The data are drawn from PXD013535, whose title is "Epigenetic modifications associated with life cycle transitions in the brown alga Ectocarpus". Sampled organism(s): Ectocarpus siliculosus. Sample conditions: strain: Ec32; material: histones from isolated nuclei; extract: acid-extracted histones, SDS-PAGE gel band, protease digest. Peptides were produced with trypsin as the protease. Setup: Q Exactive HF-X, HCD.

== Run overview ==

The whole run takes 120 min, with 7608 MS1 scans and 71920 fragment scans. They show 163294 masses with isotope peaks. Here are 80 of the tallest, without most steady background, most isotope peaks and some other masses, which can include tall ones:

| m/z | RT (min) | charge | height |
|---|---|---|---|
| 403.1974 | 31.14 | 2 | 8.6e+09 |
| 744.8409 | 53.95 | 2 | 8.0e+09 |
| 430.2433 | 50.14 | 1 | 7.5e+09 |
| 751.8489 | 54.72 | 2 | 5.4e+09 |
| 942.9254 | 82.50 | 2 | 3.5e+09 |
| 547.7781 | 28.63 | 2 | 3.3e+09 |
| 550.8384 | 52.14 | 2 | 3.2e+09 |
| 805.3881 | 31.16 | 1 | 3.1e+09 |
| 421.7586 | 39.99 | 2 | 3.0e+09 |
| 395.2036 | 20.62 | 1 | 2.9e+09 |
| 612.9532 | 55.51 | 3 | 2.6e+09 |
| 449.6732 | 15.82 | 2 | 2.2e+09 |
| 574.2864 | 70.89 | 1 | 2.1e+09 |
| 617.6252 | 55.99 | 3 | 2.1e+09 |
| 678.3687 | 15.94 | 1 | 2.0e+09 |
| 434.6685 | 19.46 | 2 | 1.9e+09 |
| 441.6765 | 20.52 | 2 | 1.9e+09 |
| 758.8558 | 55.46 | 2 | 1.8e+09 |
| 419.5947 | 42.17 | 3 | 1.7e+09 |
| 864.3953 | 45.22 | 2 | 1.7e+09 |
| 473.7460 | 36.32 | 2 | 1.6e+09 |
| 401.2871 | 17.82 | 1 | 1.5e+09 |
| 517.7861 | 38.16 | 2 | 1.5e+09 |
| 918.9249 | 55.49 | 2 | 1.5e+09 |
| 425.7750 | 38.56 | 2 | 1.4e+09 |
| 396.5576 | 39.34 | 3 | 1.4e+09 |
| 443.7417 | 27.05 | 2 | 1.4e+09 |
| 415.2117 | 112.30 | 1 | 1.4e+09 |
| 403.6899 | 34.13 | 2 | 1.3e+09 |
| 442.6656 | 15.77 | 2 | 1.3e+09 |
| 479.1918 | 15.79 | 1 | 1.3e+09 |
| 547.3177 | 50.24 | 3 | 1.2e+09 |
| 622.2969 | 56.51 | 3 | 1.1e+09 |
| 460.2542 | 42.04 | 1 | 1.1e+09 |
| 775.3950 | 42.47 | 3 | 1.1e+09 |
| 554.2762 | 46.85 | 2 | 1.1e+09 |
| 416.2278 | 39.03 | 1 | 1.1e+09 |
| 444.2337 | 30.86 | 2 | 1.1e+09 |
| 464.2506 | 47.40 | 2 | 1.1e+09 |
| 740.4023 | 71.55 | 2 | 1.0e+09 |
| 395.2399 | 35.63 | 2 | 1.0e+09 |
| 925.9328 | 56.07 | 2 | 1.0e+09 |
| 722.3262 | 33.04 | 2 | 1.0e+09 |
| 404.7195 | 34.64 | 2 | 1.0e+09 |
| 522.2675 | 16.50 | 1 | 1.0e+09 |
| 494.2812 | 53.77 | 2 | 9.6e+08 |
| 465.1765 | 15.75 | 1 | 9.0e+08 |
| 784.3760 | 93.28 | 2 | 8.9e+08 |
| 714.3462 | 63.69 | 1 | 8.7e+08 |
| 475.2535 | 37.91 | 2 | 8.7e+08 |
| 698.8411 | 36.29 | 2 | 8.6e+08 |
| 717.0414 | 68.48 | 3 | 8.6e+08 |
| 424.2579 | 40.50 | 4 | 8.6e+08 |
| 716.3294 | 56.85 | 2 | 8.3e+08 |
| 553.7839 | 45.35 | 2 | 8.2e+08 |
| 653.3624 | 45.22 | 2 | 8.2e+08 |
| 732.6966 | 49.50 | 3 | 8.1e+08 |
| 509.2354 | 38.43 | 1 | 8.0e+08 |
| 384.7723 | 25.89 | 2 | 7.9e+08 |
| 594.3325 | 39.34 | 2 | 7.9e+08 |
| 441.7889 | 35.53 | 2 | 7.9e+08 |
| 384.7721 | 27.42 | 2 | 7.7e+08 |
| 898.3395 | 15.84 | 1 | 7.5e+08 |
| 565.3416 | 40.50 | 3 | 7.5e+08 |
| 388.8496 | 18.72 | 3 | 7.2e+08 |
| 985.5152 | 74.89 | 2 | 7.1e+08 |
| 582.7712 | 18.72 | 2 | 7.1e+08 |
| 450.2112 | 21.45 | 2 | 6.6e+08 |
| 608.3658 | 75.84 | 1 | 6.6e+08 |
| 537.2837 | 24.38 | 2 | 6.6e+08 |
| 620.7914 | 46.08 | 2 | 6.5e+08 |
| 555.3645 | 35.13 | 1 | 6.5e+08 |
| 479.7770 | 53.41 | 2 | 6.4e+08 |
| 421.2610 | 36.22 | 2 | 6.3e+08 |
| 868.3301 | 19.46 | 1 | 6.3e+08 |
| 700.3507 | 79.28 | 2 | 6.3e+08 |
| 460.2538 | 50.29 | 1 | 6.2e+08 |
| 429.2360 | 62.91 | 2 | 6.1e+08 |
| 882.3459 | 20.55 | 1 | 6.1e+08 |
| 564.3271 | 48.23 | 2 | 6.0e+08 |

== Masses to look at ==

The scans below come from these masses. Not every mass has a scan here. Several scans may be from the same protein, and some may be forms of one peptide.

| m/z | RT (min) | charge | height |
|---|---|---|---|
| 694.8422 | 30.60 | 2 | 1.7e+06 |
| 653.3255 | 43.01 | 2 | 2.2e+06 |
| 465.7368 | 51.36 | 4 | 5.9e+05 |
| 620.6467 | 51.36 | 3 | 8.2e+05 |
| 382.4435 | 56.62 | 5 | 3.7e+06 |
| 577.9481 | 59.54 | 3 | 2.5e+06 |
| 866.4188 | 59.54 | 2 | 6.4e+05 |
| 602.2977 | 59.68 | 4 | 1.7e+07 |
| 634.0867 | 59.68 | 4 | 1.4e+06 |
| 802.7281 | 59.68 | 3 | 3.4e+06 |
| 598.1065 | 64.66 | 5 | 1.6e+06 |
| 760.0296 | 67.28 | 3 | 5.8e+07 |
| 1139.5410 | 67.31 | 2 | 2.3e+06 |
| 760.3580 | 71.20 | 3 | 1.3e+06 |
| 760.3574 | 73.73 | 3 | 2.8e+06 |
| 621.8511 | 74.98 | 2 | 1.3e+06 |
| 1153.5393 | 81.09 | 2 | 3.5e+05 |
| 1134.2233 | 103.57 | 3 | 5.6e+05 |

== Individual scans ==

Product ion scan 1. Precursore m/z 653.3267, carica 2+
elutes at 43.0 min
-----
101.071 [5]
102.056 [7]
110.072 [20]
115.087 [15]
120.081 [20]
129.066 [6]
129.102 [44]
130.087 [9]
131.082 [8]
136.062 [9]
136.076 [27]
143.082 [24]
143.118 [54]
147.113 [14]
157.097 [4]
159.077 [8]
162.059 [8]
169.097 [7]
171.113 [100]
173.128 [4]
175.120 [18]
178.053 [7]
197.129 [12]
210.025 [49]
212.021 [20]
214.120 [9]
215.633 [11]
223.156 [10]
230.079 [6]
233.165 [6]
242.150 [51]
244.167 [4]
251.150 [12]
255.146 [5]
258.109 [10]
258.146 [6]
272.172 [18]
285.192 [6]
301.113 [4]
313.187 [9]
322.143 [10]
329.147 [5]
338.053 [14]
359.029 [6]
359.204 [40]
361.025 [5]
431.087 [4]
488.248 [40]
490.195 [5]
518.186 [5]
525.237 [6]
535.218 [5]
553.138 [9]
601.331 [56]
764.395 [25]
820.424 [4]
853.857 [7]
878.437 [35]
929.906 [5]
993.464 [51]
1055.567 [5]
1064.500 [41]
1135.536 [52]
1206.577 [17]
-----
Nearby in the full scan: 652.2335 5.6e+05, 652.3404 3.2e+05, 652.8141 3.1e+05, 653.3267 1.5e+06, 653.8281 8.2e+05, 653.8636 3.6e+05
Best match: VAAADNYLESPR
Match confidence: 0.99
Source protein: Protein kinase domain-containing protein (Esi_0202_0009, D8LI45)
What each peak is:
ion	m/z
y1 +R	175.120
y2 +P	272.172
y3 +S	359.204
y4 +E	488.248
y5 +L	601.331
y6 +Y	764.395
y7 +N	878.437
y8 +D	993.464
y9 +A	1064.500
y10 +A	1135.536
y11 +A	1206.577
b2 +VA	171.113
b3 +A	242.150
b4 +A	313.187
y2-NH3	255.146
a2	143.118
a4	285.192
internal AA-CO	115.087
internal AA	143.082
internal AAA	214.120
internal DN	230.079
internal AAD	258.109
internal ADN	301.113
internal AAAD	329.147
imm(E)	102.056
imm(Y)	136.076

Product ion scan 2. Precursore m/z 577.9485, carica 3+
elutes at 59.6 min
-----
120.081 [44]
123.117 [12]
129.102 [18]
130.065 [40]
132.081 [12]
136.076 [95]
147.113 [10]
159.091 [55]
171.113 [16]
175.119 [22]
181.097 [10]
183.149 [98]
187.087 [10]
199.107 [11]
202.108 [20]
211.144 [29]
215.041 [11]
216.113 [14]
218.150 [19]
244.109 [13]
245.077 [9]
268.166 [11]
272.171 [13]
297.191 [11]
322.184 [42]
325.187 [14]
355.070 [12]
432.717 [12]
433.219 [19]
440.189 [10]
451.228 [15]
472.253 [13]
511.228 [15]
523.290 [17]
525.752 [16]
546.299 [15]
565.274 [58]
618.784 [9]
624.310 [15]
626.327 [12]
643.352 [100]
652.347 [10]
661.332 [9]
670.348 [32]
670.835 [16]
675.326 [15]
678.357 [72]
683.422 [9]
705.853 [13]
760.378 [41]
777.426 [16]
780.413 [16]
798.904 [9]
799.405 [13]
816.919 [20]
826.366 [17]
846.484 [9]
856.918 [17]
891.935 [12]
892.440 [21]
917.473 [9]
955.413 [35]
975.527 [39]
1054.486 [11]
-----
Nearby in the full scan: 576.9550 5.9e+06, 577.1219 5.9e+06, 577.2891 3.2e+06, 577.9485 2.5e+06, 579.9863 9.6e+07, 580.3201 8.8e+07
Best match: SNHTALSDEVLNEFR
Match confidence: 0.99
Source protein: Glutamine synthetase (Esi_0188_0004, D7FPA6)
What each peak is:
ion	m/z
y1 +R	175.119
y2 +F	322.184
y3 +E	451.228
y4 +N	565.274
y5 +L	678.357
y6 +V	777.426
b4	440.189
b5 +A	511.228
b6 +L	624.310
b8 +SD	826.366
b9 +E	955.413
b10 +V	1054.486
y3-H2O	433.219
y5-NH3	661.332
imm(F)	120.081

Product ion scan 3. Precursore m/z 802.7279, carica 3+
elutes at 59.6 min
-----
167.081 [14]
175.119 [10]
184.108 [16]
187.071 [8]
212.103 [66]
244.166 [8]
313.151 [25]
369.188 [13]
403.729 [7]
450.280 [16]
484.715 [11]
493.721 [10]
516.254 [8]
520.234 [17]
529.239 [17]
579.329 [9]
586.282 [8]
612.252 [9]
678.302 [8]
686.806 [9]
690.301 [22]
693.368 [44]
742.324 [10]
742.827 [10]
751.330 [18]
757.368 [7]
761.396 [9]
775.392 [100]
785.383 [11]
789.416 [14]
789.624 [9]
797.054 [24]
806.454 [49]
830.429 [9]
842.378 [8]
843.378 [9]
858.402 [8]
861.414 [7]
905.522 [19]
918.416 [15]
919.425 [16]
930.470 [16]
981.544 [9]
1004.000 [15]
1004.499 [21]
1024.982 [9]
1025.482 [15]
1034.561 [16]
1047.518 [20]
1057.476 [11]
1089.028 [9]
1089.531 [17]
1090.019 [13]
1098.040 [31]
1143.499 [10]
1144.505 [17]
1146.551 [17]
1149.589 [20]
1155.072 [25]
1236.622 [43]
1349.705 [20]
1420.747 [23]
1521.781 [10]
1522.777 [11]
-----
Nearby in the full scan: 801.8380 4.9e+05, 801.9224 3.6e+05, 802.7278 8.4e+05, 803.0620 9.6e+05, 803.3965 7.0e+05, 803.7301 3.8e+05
Best match: PNTSFSNHTALSDEVLNEFRK
Match confidence: 0.99
Source protein: Glutamine synthetase (Esi_0188_0004, D7FPA6)
What each peak is:
ion	m/z
y3 +FRK	450.280
y4 +E	579.329
y5 +N	693.368
y6 +L	806.454
y6++	403.729
y7 +V	905.522
y8 +E	1034.561
y9 +D	1149.589
y10 +S	1236.622
y11 +L	1349.705
y12 +A	1420.747
y13 +T	1521.781
y13++	761.396
y16++ +SNH	930.470
y17++ +F	1004.000
y18++ +S	1047.518
y19++ +T	1098.040
y20++ +N	1155.072
b2 +PN	212.103
b3 +T	313.151
b9++	493.721
b10 +A	1057.476
b10++	529.239
b13++ +LSD	686.806
b14++ +E	751.330
y19-H2O++	1089.028
y19-NH3++	1089.531
y20-NH3++	1146.551
b9-H2O++	484.715
b10-H2O++	520.234
b13-NH3++	678.302
b14-H2O++	742.324
b14-NH3++	742.827
a2	184.108
precursor-NH3+++	797.054
y17++ iso1	1004.499
y13 iso1	1522.777

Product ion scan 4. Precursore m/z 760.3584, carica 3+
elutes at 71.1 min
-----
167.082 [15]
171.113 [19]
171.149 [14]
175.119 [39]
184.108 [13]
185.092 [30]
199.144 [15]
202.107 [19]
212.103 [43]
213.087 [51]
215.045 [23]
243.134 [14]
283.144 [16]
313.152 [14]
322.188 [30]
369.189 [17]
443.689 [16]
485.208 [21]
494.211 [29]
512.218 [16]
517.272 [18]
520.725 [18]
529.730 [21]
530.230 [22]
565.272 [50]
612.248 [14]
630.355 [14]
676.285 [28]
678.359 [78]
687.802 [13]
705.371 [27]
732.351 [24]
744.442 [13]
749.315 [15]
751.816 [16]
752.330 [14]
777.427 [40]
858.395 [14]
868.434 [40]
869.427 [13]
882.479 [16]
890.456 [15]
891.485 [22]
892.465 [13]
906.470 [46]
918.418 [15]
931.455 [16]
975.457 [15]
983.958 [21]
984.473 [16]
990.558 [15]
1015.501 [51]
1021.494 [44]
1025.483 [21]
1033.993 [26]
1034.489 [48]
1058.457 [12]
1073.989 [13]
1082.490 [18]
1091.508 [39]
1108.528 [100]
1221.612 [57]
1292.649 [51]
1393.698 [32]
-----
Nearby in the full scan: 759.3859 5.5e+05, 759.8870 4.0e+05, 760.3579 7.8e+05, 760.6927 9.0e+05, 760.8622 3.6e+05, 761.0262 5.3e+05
Relative to scan 3, the neutral mass is about 127.11 Da lighter. Recurring here: scan 3's b2 and b3. Shifted by that mass, divided by the ion's charge: scan 3's y18++ to 983.958 (y17++ here), y19++ to 1034.489 (y18++ here), y20++ to 1091.508 (y19++ here).
Best match: PNTSFSN(deam)HTALSDEVLNEFR
Match confidence: 0.80
Source protein: Glutamine synthetase (Esi_0188_0004, D7FPA6), if the peptide is right
What each peak is:
ion	m/z
y1 +R	175.119
y2 +F	322.188
y4 +NE	565.272
y4++	283.144
y5 +L	678.359
y6 +V	777.427
y7 +E	906.470
y8 +D	1021.494
y9 +S	1108.528
y10 +L	1221.612
y11 +A	1292.649
y12 +T	1393.698
y17++	983.958
y18++ +T	1034.489
y19++ +N	1091.508
b2 +PN	212.103
b3 +T	313.152
b7	749.315
b8++ +H	443.689
b9++ +T	494.211
b10 +A	1058.457
b10++	529.730
y15-NH3++	858.395
y17-NH3++	975.457
y18-H2O++	1025.483
b5-NH3	530.230
b9-H2O++	485.208
b10-H2O++	520.725
a2	184.108

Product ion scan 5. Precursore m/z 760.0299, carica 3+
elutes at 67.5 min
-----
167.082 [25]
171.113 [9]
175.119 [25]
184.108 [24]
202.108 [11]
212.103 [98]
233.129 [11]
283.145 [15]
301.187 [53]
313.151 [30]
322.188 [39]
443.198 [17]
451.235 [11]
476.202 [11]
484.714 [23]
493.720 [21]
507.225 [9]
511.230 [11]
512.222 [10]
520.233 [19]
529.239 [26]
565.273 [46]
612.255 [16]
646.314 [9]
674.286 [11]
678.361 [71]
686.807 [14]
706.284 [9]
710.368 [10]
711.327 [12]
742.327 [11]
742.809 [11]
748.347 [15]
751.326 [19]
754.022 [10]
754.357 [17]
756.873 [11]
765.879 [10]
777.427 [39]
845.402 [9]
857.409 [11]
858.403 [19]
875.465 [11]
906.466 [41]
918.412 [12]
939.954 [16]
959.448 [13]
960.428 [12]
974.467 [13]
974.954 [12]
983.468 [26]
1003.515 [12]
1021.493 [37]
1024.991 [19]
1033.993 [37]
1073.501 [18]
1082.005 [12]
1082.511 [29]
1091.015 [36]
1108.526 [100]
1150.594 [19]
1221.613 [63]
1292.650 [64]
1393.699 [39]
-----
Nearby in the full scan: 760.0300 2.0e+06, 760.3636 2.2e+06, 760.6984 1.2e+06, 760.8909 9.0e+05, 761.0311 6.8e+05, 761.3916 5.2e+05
Compared with scan 3, the neutral mass is about 128.09 Da lighter. Recurring here: scan 3's b2, b3, b9++, b10++, b13++ and b14++. Moved by the same mass: scan 3's y3 to 322.188 (y2 here), y4 to 451.235 (y3 here), y5 to 565.273 (y4 here), y6 to 678.361 (y5 here), y7 to 777.427 (y6 here).
Best match: PNTSFSNHTALSDEVLNEFR
Match confidence: 0.99
Source protein: Glutamine synthetase (Esi_0188_0004, D7FPA6)
What each peak is:
ion	m/z
y1 +R	175.119
y2 +F	322.188
y3 +E	451.235
y4 +N	565.273
y5 +L	678.361
y6 +V	777.427
y7 +E	906.466
y8 +D	1021.493
y9 +S	1108.526
y10 +L	1221.613
y11 +A	1292.650
y12 +T	1393.699
y13++ +H	765.879
y16++ +FSN	939.954
y17++ +S	983.468
y18++ +T	1033.993
y19++ +N	1091.015
b2 +PN	212.103
b3 +T	313.151
b8++	443.198
b9++ +T	493.720
b10++ +A	529.239
b13++ +LSD	686.807
b14++ +E	751.326
b16++ +VL	857.409
y13-H2O++	756.873
y17-H2O++	974.467
y17-NH3++	974.954
y18-H2O++	1024.991
y19-H2O++	1082.005
y19-NH3++	1082.511
b9-H2O++	484.714
b10-H2O++	520.233
b14-H2O++	742.327
a2	184.108
precursor-H2O+++	754.022
precursor-NH3+++	754.357
Probably mixed in: TPTAFQLENFAPGK, 2+, precursor 760.89. Ions: y3 301.187, y8 875.465, y9 1003.515, y10 1150.594

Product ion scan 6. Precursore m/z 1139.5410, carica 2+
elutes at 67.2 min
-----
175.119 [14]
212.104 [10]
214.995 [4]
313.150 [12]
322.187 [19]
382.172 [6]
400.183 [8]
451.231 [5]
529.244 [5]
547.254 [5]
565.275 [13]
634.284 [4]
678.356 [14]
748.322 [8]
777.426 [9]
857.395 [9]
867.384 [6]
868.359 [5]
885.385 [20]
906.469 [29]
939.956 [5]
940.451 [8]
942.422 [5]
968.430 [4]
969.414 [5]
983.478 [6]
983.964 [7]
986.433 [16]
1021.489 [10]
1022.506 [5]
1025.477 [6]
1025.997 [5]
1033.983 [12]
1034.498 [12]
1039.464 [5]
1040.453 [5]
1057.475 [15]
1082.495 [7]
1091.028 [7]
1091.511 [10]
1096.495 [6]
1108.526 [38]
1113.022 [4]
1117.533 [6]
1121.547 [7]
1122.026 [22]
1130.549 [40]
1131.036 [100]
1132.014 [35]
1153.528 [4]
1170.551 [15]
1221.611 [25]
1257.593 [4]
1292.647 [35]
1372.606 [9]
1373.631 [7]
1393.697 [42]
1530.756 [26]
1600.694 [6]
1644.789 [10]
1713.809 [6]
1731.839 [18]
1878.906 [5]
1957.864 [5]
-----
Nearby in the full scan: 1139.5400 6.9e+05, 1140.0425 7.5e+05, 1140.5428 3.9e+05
Same neutral mass as scan 5, in a different charge state and at about the same time. The peaks in common include that scan's y9, y10, y11, y12, y16++, y17++, y18++ and y19++.
Best match: PNTSFSNHTALSDEVLNEFR
Match confidence: 0.99
Source protein: Glutamine synthetase (Esi_0188_0004, D7FPA6)
What each peak is:
ion	m/z
y1 +R	175.119
y2 +F	322.187
y3 +E	451.231
y4 +N	565.275
y5 +L	678.356
y6 +V	777.426
y7 +E	906.469
y8 +D	1021.489
y9 +S	1108.526
y10 +L	1221.611
y11 +A	1292.647
y12 +T	1393.697
y13 +H	1530.756
y14 +N	1644.789
y15 +S	1731.839
y16 +F	1878.906
y16++	939.956
y17++ +S	983.478
y18++ +T	1033.983
y19++ +N	1091.028
b2 +PN	212.104
b3 +T	313.150
b4 +S	400.183
b5 +F	547.254
b6 +S	634.284
b7 +N	748.322
b8 +H	885.385
b9 +T	986.433
b10 +A	1057.475
b10++	529.244
b11 +L	1170.551
b12 +S	1257.593
b13 +D	1372.606
b16 +EVL	1713.809
b16++	857.395
y9-NH3	1091.511
y18-NH3++	1025.477
y19-NH3++	1082.495
b4-H2O	382.172
b8-H2O	867.384
b8-NH3	868.359
b9-H2O	968.430
b9-NH3	969.414
b10-H2O	1039.464
b10-NH3	1040.453
b11-NH3	1153.528
precursor-H2O++	1130.549
precursor-NH3++	1131.036
y16++ iso1	940.451

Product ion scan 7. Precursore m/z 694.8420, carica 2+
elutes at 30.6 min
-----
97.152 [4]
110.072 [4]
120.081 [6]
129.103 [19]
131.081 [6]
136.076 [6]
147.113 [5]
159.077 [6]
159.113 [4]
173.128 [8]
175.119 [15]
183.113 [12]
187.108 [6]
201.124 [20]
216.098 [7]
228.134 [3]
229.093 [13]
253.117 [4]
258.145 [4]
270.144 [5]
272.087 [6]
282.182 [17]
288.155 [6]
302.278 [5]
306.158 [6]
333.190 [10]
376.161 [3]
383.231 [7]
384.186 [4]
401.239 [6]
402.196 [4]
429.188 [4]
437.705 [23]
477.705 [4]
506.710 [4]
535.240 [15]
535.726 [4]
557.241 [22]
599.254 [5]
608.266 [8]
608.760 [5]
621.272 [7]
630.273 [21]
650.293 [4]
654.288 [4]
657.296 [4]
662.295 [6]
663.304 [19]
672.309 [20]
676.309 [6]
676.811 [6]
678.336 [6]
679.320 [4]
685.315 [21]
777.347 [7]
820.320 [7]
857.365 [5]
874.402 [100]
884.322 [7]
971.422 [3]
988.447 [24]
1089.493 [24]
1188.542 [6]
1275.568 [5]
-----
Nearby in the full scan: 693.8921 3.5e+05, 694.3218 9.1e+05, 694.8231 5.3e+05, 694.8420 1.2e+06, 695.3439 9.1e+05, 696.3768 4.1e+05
Best match: ISVTNPNQSDASR
Match confidence: 0.99
Source protein: PhoD-like phosphatase metallophosphatase domain-containing protein (Esi_0009_0212, D8LTV9)
What each peak is:
ion	m/z
y1 +R	175.119
y3 +AS	333.190
y5 +SD	535.240
y6 +Q	663.304
y7 +N	777.347
y8 +P	874.402
y8++	437.705
y9 +N	988.447
y10 +T	1089.493
y11 +V	1188.542
b2 +IS	201.124
b4 +VT	401.239
y8-NH3	857.365
y8-NH3++	429.188
y9-NH3	971.422
b2-H2O	183.113
b3-H2O	282.182
b4-H2O	383.231
a2	173.128
internal AS-CO	131.081
internal AS	159.077
internal SV-CO	159.113
internal SV	187.108
internal TN	216.098
internal SVT-H2O	270.144
internal SVT	288.155
internal SVTN	402.196

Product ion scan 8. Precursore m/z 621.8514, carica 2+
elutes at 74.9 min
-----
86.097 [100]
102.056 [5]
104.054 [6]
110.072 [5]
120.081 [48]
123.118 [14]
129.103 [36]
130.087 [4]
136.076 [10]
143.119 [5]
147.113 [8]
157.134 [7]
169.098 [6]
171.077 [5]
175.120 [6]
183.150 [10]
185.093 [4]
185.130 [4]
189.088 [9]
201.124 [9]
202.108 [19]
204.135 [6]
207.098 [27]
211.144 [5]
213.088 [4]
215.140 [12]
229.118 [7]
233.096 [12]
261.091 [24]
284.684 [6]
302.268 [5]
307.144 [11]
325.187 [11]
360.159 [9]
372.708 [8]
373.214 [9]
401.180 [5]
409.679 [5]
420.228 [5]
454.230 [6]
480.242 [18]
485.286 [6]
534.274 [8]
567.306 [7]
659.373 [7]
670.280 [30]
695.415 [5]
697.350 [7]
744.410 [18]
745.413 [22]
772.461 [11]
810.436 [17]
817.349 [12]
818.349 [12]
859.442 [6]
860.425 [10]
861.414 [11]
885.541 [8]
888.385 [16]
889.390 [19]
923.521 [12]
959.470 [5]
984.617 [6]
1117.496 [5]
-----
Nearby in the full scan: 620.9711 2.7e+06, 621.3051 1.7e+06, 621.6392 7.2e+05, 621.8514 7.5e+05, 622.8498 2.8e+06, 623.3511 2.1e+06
Best match: DLKPENLLLTS
Match confidence: 0.75
Source protein: Protein kinase domain-containing protein (Esi_0202_0009, D8LI45), if the peptide is right
What each peak is:
ion	m/z
y2 +TS	207.098
b2 +DL	229.118
b6	697.350
b7 +L	810.436
b8 +L	923.521
y2-H2O	189.088
a2	201.124
internal PENL	454.230
imm(L/I)	86.097
imm(E)	102.056

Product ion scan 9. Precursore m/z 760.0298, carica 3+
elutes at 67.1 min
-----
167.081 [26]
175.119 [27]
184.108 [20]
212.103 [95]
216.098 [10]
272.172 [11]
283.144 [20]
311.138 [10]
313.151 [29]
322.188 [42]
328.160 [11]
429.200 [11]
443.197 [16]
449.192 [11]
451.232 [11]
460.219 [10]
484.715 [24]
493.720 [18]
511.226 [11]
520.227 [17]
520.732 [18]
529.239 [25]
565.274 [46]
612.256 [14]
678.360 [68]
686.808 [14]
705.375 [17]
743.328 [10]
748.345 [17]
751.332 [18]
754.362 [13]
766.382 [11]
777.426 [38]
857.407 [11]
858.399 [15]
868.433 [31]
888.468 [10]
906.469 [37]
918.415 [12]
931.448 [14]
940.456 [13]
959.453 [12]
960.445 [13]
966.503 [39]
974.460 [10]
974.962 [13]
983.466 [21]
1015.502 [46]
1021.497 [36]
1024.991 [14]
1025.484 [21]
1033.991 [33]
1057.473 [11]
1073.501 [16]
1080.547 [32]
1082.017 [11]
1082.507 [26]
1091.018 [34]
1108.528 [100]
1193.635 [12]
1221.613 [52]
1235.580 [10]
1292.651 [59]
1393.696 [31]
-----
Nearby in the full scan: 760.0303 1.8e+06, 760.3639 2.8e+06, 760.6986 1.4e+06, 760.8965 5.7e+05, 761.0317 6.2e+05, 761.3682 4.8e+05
Same neutral mass as scan 6, at another charge and at about the same time. Shared peaks include scan 6's y8, y9, y10, y11, y12, y17++, y18++ and y19++.
Best match: PNTSFSNHTALSDEVLNEFR
Match confidence: 0.99
Source protein: Glutamine synthetase (Esi_0188_0004, D7FPA6)
What each peak is:
ion	m/z
y1 +R	175.119
y2 +F	322.188
y3 +E	451.232
y4 +N	565.274
y5 +L	678.360
y6 +V	777.426
y7 +E	906.469
y8 +D	1021.497
y9 +S	1108.528
y10 +L	1221.613
y11 +A	1292.651
y12 +T	1393.696
y17++	983.466
y18++ +T	1033.991
y19++ +N	1091.018
b2 +PN	212.103
b3 +T	313.151
b8++	443.197
b9++ +T	493.720
b10 +A	1057.473
b10++	529.239
b13++ +LSD	686.808
b14++ +E	751.332
b16++ +VL	857.407
y16-NH3++	931.448
y17-H2O++	974.460
y17-NH3++	974.962
y18-H2O++	1024.991
y18-NH3++	1025.484
y19-H2O++	1082.017
y19-NH3++	1082.507
b9-H2O++	484.715
a2	184.108
internal NT	216.098

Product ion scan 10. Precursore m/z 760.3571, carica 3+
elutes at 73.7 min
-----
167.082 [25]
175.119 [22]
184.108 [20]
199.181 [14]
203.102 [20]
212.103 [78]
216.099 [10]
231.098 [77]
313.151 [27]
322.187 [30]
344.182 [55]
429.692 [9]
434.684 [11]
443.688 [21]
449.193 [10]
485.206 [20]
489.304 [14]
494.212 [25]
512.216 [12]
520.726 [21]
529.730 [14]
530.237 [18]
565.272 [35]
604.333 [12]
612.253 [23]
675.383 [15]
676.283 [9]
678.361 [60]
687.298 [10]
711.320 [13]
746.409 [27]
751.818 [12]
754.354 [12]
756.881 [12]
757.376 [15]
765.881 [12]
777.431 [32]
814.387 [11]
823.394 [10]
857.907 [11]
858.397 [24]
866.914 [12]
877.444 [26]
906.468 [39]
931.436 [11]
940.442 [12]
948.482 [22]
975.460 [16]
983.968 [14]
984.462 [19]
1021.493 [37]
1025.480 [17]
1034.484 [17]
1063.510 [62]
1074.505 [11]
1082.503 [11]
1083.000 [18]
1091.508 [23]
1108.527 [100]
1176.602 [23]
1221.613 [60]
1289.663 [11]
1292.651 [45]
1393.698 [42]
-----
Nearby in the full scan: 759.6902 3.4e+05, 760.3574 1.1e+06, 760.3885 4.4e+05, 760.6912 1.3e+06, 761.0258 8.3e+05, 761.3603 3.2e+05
Compared with scan 5, the neutral mass is about 0.98 Da heavier. Recurring here: that scan's y6, y7, y8, y9, y10, y11, y12 and y13++. Moved by the same mass, divided by the ion's charge: scan 5's b8++ to 443.688, b9++ to 494.212, b10++ to 529.730, b13++ to 687.298, b14++ to 751.818.
Best match: PNTSFSN(deam)HTALSDEVLNEFR
Match confidence: 0.98
Source protein: Glutamine synthetase (Esi_0188_0004, D7FPA6)
What each peak is:
ion	m/z
y1 +R	175.119
y2 +F	322.187
y4 +NE	565.272
y5 +L	678.361
y6 +V	777.431
y7 +E	906.468
y8 +D	1021.493
y9 +S	1108.527
y10 +L	1221.613
y11 +A	1292.651
y12 +T	1393.698
y13++ +H	765.881
y14++ +N(deam)	823.394
y15++ +S	866.914
y16++ +F	940.442
y17++ +S	983.968
y18++ +T	1034.484
y19++ +N	1091.508
b2 +PN	212.103
b3 +T	313.151
b8++	443.688
b9++ +T	494.212
b10++ +A	529.730
b13++ +LSD	687.298
b14++ +E	751.818
b16++ +VL	857.907
y13-H2O++	756.881
y13-NH3++	757.376
y14-H2O++	814.387
y15-NH3++	858.397
y16-H2O++	931.436
y18-H2O++	1025.480
y19-H2O++	1082.503
y19-NH3++	1083.000
b8-H2O++	434.684
b9-H2O++	485.206
b10-H2O++	520.726
a2	184.108
precursor-H2O+++	754.354
internal NT	216.099
y17++ iso1	984.462

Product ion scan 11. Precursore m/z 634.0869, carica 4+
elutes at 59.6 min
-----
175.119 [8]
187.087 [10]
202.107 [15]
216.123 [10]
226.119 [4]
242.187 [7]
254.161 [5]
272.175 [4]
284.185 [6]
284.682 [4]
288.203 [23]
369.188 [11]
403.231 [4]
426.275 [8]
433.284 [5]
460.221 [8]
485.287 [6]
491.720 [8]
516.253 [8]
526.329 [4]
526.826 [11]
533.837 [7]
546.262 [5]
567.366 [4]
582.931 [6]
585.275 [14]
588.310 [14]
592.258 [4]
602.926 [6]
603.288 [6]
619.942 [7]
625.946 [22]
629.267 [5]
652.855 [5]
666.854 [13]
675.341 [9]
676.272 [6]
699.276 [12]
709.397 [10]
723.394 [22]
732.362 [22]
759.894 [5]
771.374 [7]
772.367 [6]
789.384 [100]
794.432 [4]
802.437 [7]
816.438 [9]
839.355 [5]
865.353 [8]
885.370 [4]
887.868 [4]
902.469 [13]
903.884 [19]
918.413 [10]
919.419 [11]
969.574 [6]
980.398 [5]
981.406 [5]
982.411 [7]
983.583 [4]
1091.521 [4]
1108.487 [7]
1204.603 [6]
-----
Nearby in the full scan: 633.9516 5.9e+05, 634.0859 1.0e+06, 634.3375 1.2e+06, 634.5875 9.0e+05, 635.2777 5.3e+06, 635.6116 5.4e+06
Best match: KLPQGGKIM(ox)AEYIWIGGSGQDLR
Match confidence: 0.99
Source protein: Glutamine synthetase (Esi_0188_0004, D7FPA6)
What each peak is:
ion	m/z
y1 +R	175.119
y2 +L	288.203
y3 +D	403.231
y5 +GQ	588.310
y6 +S	675.341
y7 +G	732.362
y8 +G	789.384
y9 +I	902.469
b2 +KL	242.187
b12++	666.854
b13++ +I	723.394
b14++ +W	816.438
y8-H2O	771.374
internal PQ	226.119

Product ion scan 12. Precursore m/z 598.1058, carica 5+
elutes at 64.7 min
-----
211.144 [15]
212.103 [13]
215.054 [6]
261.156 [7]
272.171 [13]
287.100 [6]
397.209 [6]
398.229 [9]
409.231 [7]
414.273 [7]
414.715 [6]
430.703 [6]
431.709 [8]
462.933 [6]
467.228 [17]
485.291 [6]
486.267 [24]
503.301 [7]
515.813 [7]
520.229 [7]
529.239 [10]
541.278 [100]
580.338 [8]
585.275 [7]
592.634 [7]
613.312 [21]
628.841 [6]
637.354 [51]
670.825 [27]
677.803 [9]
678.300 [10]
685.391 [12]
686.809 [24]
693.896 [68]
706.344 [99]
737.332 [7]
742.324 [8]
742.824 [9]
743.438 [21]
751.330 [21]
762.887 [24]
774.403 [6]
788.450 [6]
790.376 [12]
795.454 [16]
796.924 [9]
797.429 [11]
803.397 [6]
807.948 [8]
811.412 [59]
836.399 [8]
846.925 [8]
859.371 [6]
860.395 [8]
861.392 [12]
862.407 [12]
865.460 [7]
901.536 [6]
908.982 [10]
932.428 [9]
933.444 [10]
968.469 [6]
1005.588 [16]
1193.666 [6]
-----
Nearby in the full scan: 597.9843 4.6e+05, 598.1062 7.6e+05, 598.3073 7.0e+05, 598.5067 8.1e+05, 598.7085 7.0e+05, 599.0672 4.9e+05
Against scan 3, this peptide measures about 580.33 Da heavier. Shared peaks include that scan's b2, b10++, b13++ and b14++. Moved by the same mass, divided by the ion's charge: scan 3's y6++ to 693.896 (y12++ here).
Best match: PNTSFSNHTALSDEVLNEFRKLPQGGK
Match confidence: 0.90
Source protein: Glutamine synthetase (Esi_0188_0004, D7FPA6)
What each peak is:
ion	m/z
y3 +GGK	261.156
y5 +PQ	486.267
y9++	515.813
y10++ +E	580.338
y11++ +N	637.354
y12++ +L	693.896
y12+++	462.933
y13++ +V	743.438
y14++ +E	807.948
y15++ +D	865.460
y16++ +S	908.982
b2 +PN	212.103
b10++	529.239
b13++ +LSD	686.809
b14++ +E	751.330
y11-NH3++	628.841
y12-NH3++	685.391
b10-H2O++	520.229
b13-H2O++	677.803
b13-NH3++	678.300
b14-H2O++	742.324
b14-NH3++	742.824
Probably mixed in: AQGNDLSTPLPHFPGLK, 3+, precursor 597.99. Ions: y4 414.273, y7 795.454, y9 1005.588, y11 1193.666

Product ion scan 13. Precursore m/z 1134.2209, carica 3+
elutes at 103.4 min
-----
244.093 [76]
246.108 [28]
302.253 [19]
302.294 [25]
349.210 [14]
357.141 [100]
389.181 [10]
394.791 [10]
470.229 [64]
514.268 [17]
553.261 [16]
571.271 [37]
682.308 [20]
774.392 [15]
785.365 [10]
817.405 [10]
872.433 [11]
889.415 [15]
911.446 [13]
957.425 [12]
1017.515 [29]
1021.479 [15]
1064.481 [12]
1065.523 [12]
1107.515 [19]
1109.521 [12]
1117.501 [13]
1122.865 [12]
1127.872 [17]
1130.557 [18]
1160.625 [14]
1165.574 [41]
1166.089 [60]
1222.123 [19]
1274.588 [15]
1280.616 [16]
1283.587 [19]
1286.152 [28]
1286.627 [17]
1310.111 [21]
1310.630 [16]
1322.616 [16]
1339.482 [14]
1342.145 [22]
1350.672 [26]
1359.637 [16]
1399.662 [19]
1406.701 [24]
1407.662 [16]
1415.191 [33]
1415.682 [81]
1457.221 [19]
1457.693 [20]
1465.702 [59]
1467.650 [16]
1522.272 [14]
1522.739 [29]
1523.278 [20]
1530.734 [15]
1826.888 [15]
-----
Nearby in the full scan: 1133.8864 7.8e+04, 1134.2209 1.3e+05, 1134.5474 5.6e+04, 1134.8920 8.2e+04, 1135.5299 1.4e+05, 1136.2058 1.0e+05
Best match: no confident match

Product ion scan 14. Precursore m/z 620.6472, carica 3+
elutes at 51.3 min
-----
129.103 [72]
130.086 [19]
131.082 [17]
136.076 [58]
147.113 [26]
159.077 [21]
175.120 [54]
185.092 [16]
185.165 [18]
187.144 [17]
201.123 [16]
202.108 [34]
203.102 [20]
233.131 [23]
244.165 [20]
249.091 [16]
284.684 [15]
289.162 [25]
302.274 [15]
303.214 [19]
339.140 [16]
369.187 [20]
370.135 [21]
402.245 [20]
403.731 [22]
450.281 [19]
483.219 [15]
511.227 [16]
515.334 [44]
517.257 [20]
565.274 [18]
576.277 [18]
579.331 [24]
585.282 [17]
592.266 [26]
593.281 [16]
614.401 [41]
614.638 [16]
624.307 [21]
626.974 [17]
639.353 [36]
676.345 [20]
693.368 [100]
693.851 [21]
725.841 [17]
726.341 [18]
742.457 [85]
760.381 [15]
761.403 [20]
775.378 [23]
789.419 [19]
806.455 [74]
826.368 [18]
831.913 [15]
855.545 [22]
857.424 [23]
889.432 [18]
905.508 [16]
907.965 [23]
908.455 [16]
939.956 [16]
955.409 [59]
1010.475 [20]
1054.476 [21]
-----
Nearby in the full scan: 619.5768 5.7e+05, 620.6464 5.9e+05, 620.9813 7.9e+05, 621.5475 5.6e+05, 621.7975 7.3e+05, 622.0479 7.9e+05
Relative to scan 2, this peptide measures about 128.10 Da heavier. The peaks in common include scan 2's b5, b6, b8, b9 and b10. Shifted by that mass: that scan's y1 to 303.214 (y2 here), y2 to 450.281 (y3 here), y3 to 579.331 (y4 here), y4 to 693.368 (y5 here), y5 to 806.455 (y6 here).
Best match: SNHTALSDEVLNEFRK
Match confidence: 0.99
Source protein: Glutamine synthetase (Esi_0188_0004, D7FPA6)
What each peak is:
ion	m/z
y1 +K	147.113
y2 +R	303.214
y3 +F	450.281
y4 +E	579.331
y5 +N	693.368
y6 +L	806.455
y6++	403.731
y7 +V	905.508
y13++	761.403
b3 +SNH	339.140
b5 +TA	511.227
b6 +L	624.307
b8 +SD	826.368
b9 +E	955.409
b10 +V	1054.476
b15++	857.424
y1-H2O	129.103
y1-NH3	130.086
y5-NH3	676.345
y6-NH3	789.419
precursor-H2O+++	614.638

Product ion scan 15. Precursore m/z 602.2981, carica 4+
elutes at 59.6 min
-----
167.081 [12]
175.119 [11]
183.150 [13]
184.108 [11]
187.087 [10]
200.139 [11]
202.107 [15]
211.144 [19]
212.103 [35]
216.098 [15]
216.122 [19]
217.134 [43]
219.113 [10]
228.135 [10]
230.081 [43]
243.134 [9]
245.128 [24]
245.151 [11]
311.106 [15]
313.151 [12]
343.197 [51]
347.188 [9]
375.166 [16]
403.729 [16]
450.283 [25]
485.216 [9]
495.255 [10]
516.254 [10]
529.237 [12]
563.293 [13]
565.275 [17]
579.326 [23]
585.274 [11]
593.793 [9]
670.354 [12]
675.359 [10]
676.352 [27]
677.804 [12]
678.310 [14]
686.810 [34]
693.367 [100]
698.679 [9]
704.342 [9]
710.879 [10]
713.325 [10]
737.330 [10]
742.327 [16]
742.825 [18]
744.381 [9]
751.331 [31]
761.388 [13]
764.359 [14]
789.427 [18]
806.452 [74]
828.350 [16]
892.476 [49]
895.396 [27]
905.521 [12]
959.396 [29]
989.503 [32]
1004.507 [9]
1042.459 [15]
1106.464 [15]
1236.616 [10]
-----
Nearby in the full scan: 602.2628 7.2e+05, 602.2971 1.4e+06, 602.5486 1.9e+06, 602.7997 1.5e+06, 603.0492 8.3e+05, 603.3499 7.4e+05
The same neutral mass as scan 3, at another charge and at about the same time. Shared peaks include that scan's b14++, y3, y4, y5, y6, y6++, y7 and y10.
Best match: PNTSFSNHTALSDEVLNEFRK
Match confidence: 0.99
Source protein: Glutamine synthetase (Esi_0188_0004, D7FPA6)
What each peak is:
ion	m/z
y3 +FRK	450.283
y4 +E	579.326
y5 +N	693.367
y5++	347.188
y6 +L	806.452
y6++	403.729
y7 +V	905.521
y10 +SDE	1236.616
y11++ +L	675.359
y12++ +A	710.879
y18+++	698.679
b2 +PN	212.103
b3 +T	313.151
b10++	529.237
b13++ +LSD	686.810
b14++ +E	751.331
y3-NH3++	217.134
y6-NH3	789.427
b13-H2O++	677.804
b14-H2O++	742.327
b14-NH3++	742.825
a2	184.108
internal LN-CO	200.139
internal NT	216.098
internal LN	228.135
b13-H2O++ iso1	678.310

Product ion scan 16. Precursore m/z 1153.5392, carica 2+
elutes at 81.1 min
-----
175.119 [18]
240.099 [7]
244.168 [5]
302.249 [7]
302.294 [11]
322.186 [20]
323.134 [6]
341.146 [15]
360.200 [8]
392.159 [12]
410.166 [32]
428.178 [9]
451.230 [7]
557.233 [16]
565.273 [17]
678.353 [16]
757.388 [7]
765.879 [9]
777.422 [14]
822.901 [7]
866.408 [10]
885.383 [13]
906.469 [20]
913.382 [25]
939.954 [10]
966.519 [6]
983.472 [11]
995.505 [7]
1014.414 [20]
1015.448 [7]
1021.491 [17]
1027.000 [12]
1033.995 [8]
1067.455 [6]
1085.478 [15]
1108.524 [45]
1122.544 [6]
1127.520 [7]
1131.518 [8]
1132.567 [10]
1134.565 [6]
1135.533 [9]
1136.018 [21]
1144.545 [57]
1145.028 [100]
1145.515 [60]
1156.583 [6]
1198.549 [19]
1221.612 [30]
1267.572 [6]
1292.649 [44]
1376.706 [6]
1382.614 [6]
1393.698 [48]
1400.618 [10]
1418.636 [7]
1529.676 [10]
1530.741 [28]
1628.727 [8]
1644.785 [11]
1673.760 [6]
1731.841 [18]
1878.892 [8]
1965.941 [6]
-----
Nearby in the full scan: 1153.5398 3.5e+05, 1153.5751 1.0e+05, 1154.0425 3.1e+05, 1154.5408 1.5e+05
Against scan 5, this peptide measures about 28.00 Da heavier. Shared peaks include scan 5's y9, y10, y11, y12, y13++, y16++, y17++ and y18++. Shifted by that mass: that scan's b2 to 240.099, b3 to 341.146.
Best match: (fo)-PNTSFSNHTALSDEVLNEFR
Match confidence: 0.65
Source protein: Glutamine synthetase (Esi_0188_0004, D7FPA6), if the peptide is right
What each peak is:
ion	m/z
y1 +R	175.119
y2 +F	322.186
y3 +E	451.230
y4 +N	565.273
y5 +L	678.353
y6 +V	777.422
y7 +E	906.469
y8 +D	1021.491
y9 +S	1108.524
y10 +L	1221.612
y11 +A	1292.649
y12 +T	1393.698
y13 +H	1530.741
y13++	765.879
y14 +N	1644.785
y14++	822.901
y15 +S	1731.841
y15++	866.408
y16 +F	1878.892
y16++	939.954
y17 +S	1965.941
y17++	983.472
y18++ +T	1033.995
b2 +(fo)-PN	240.099
b3 +T	341.146
b4 +S	428.178
b8	913.382
b9 +T	1014.414
b10 +A	1085.478
b11 +L	1198.549
b13 +SD	1400.618
b14 +E	1529.676
b15 +V	1628.727
b3-H2O	323.134
b4-H2O	410.166
b5-H2O	557.233
b10-H2O	1067.455
b12-H2O	1267.572
b13-H2O	1382.614
a8	885.383
precursor-H2O++	1144.545
precursor-NH3++	1145.028

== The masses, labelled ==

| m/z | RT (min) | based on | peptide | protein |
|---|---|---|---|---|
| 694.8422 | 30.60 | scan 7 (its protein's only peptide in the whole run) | ISVTNPNQSDASR | PhoD-like phosphatase metallophosphatase domain-containing protein (D8LTV9) (rests on one peptide) |
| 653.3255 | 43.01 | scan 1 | VAAADNYLESPR | Protein kinase domain-containing protein (D8LI45) |
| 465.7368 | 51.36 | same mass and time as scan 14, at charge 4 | SNHTALSDEVLNEFRK | Glutamine synthetase (D7FPA6) |
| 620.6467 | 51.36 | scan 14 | SNHTALSDEVLNEFRK | Glutamine synthetase (D7FPA6) |
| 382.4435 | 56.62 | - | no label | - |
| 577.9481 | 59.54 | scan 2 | SNHTALSDEVLNEFR | Glutamine synthetase (D7FPA6) |
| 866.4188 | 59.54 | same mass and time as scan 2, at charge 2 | SNHTALSDEVLNEFR | Glutamine synthetase (D7FPA6) |
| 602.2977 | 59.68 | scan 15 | PNTSFSNHTALSDEVLNEFRK | Glutamine synthetase (D7FPA6) |
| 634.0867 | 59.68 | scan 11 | KLPQGGKIM(ox)AEYIWIGGSGQDLR | Glutamine synthetase (D7FPA6) |
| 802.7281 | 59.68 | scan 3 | PNTSFSNHTALSDEVLNEFRK | Glutamine synthetase (D7FPA6) |
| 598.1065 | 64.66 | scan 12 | PNTSFSNHTALSDEVLNEFRKLPQGGK | Glutamine synthetase (D7FPA6) |
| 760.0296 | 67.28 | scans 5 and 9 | PNTSFSNHTALSDEVLNEFR | Glutamine synthetase (D7FPA6) |
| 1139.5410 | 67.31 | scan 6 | PNTSFSNHTALSDEVLNEFR | Glutamine synthetase (D7FPA6) |
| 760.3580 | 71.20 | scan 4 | PNTSFSN(deam)HTALSDEVLNEFR (uncertain) | Glutamine synthetase (D7FPA6), if the peptide is right |
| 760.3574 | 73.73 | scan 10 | PNTSFSN(deam)HTALSDEVLNEFR | Glutamine synthetase (D7FPA6) |
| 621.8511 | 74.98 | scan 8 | DLKPENLLLTS (uncertain) | Protein kinase domain-containing protein (D8LI45), if the peptide is right |
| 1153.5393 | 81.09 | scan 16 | (fo)-PNTSFSNHTALSDEVLNEFR (uncertain) | Glutamine synthetase (D7FPA6), if the peptide is right |
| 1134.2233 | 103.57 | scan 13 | no label | - |

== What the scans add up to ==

- Scans 2, 3, 5, 6, 9, 10, 11, 12, 14 and 15: 6 peptides of Glutamine synthetase (Esi_0188_0004, D7FPA6). These scans cover residues 2-44 of its 363 residues. Scans 4 and 16 may belong here too.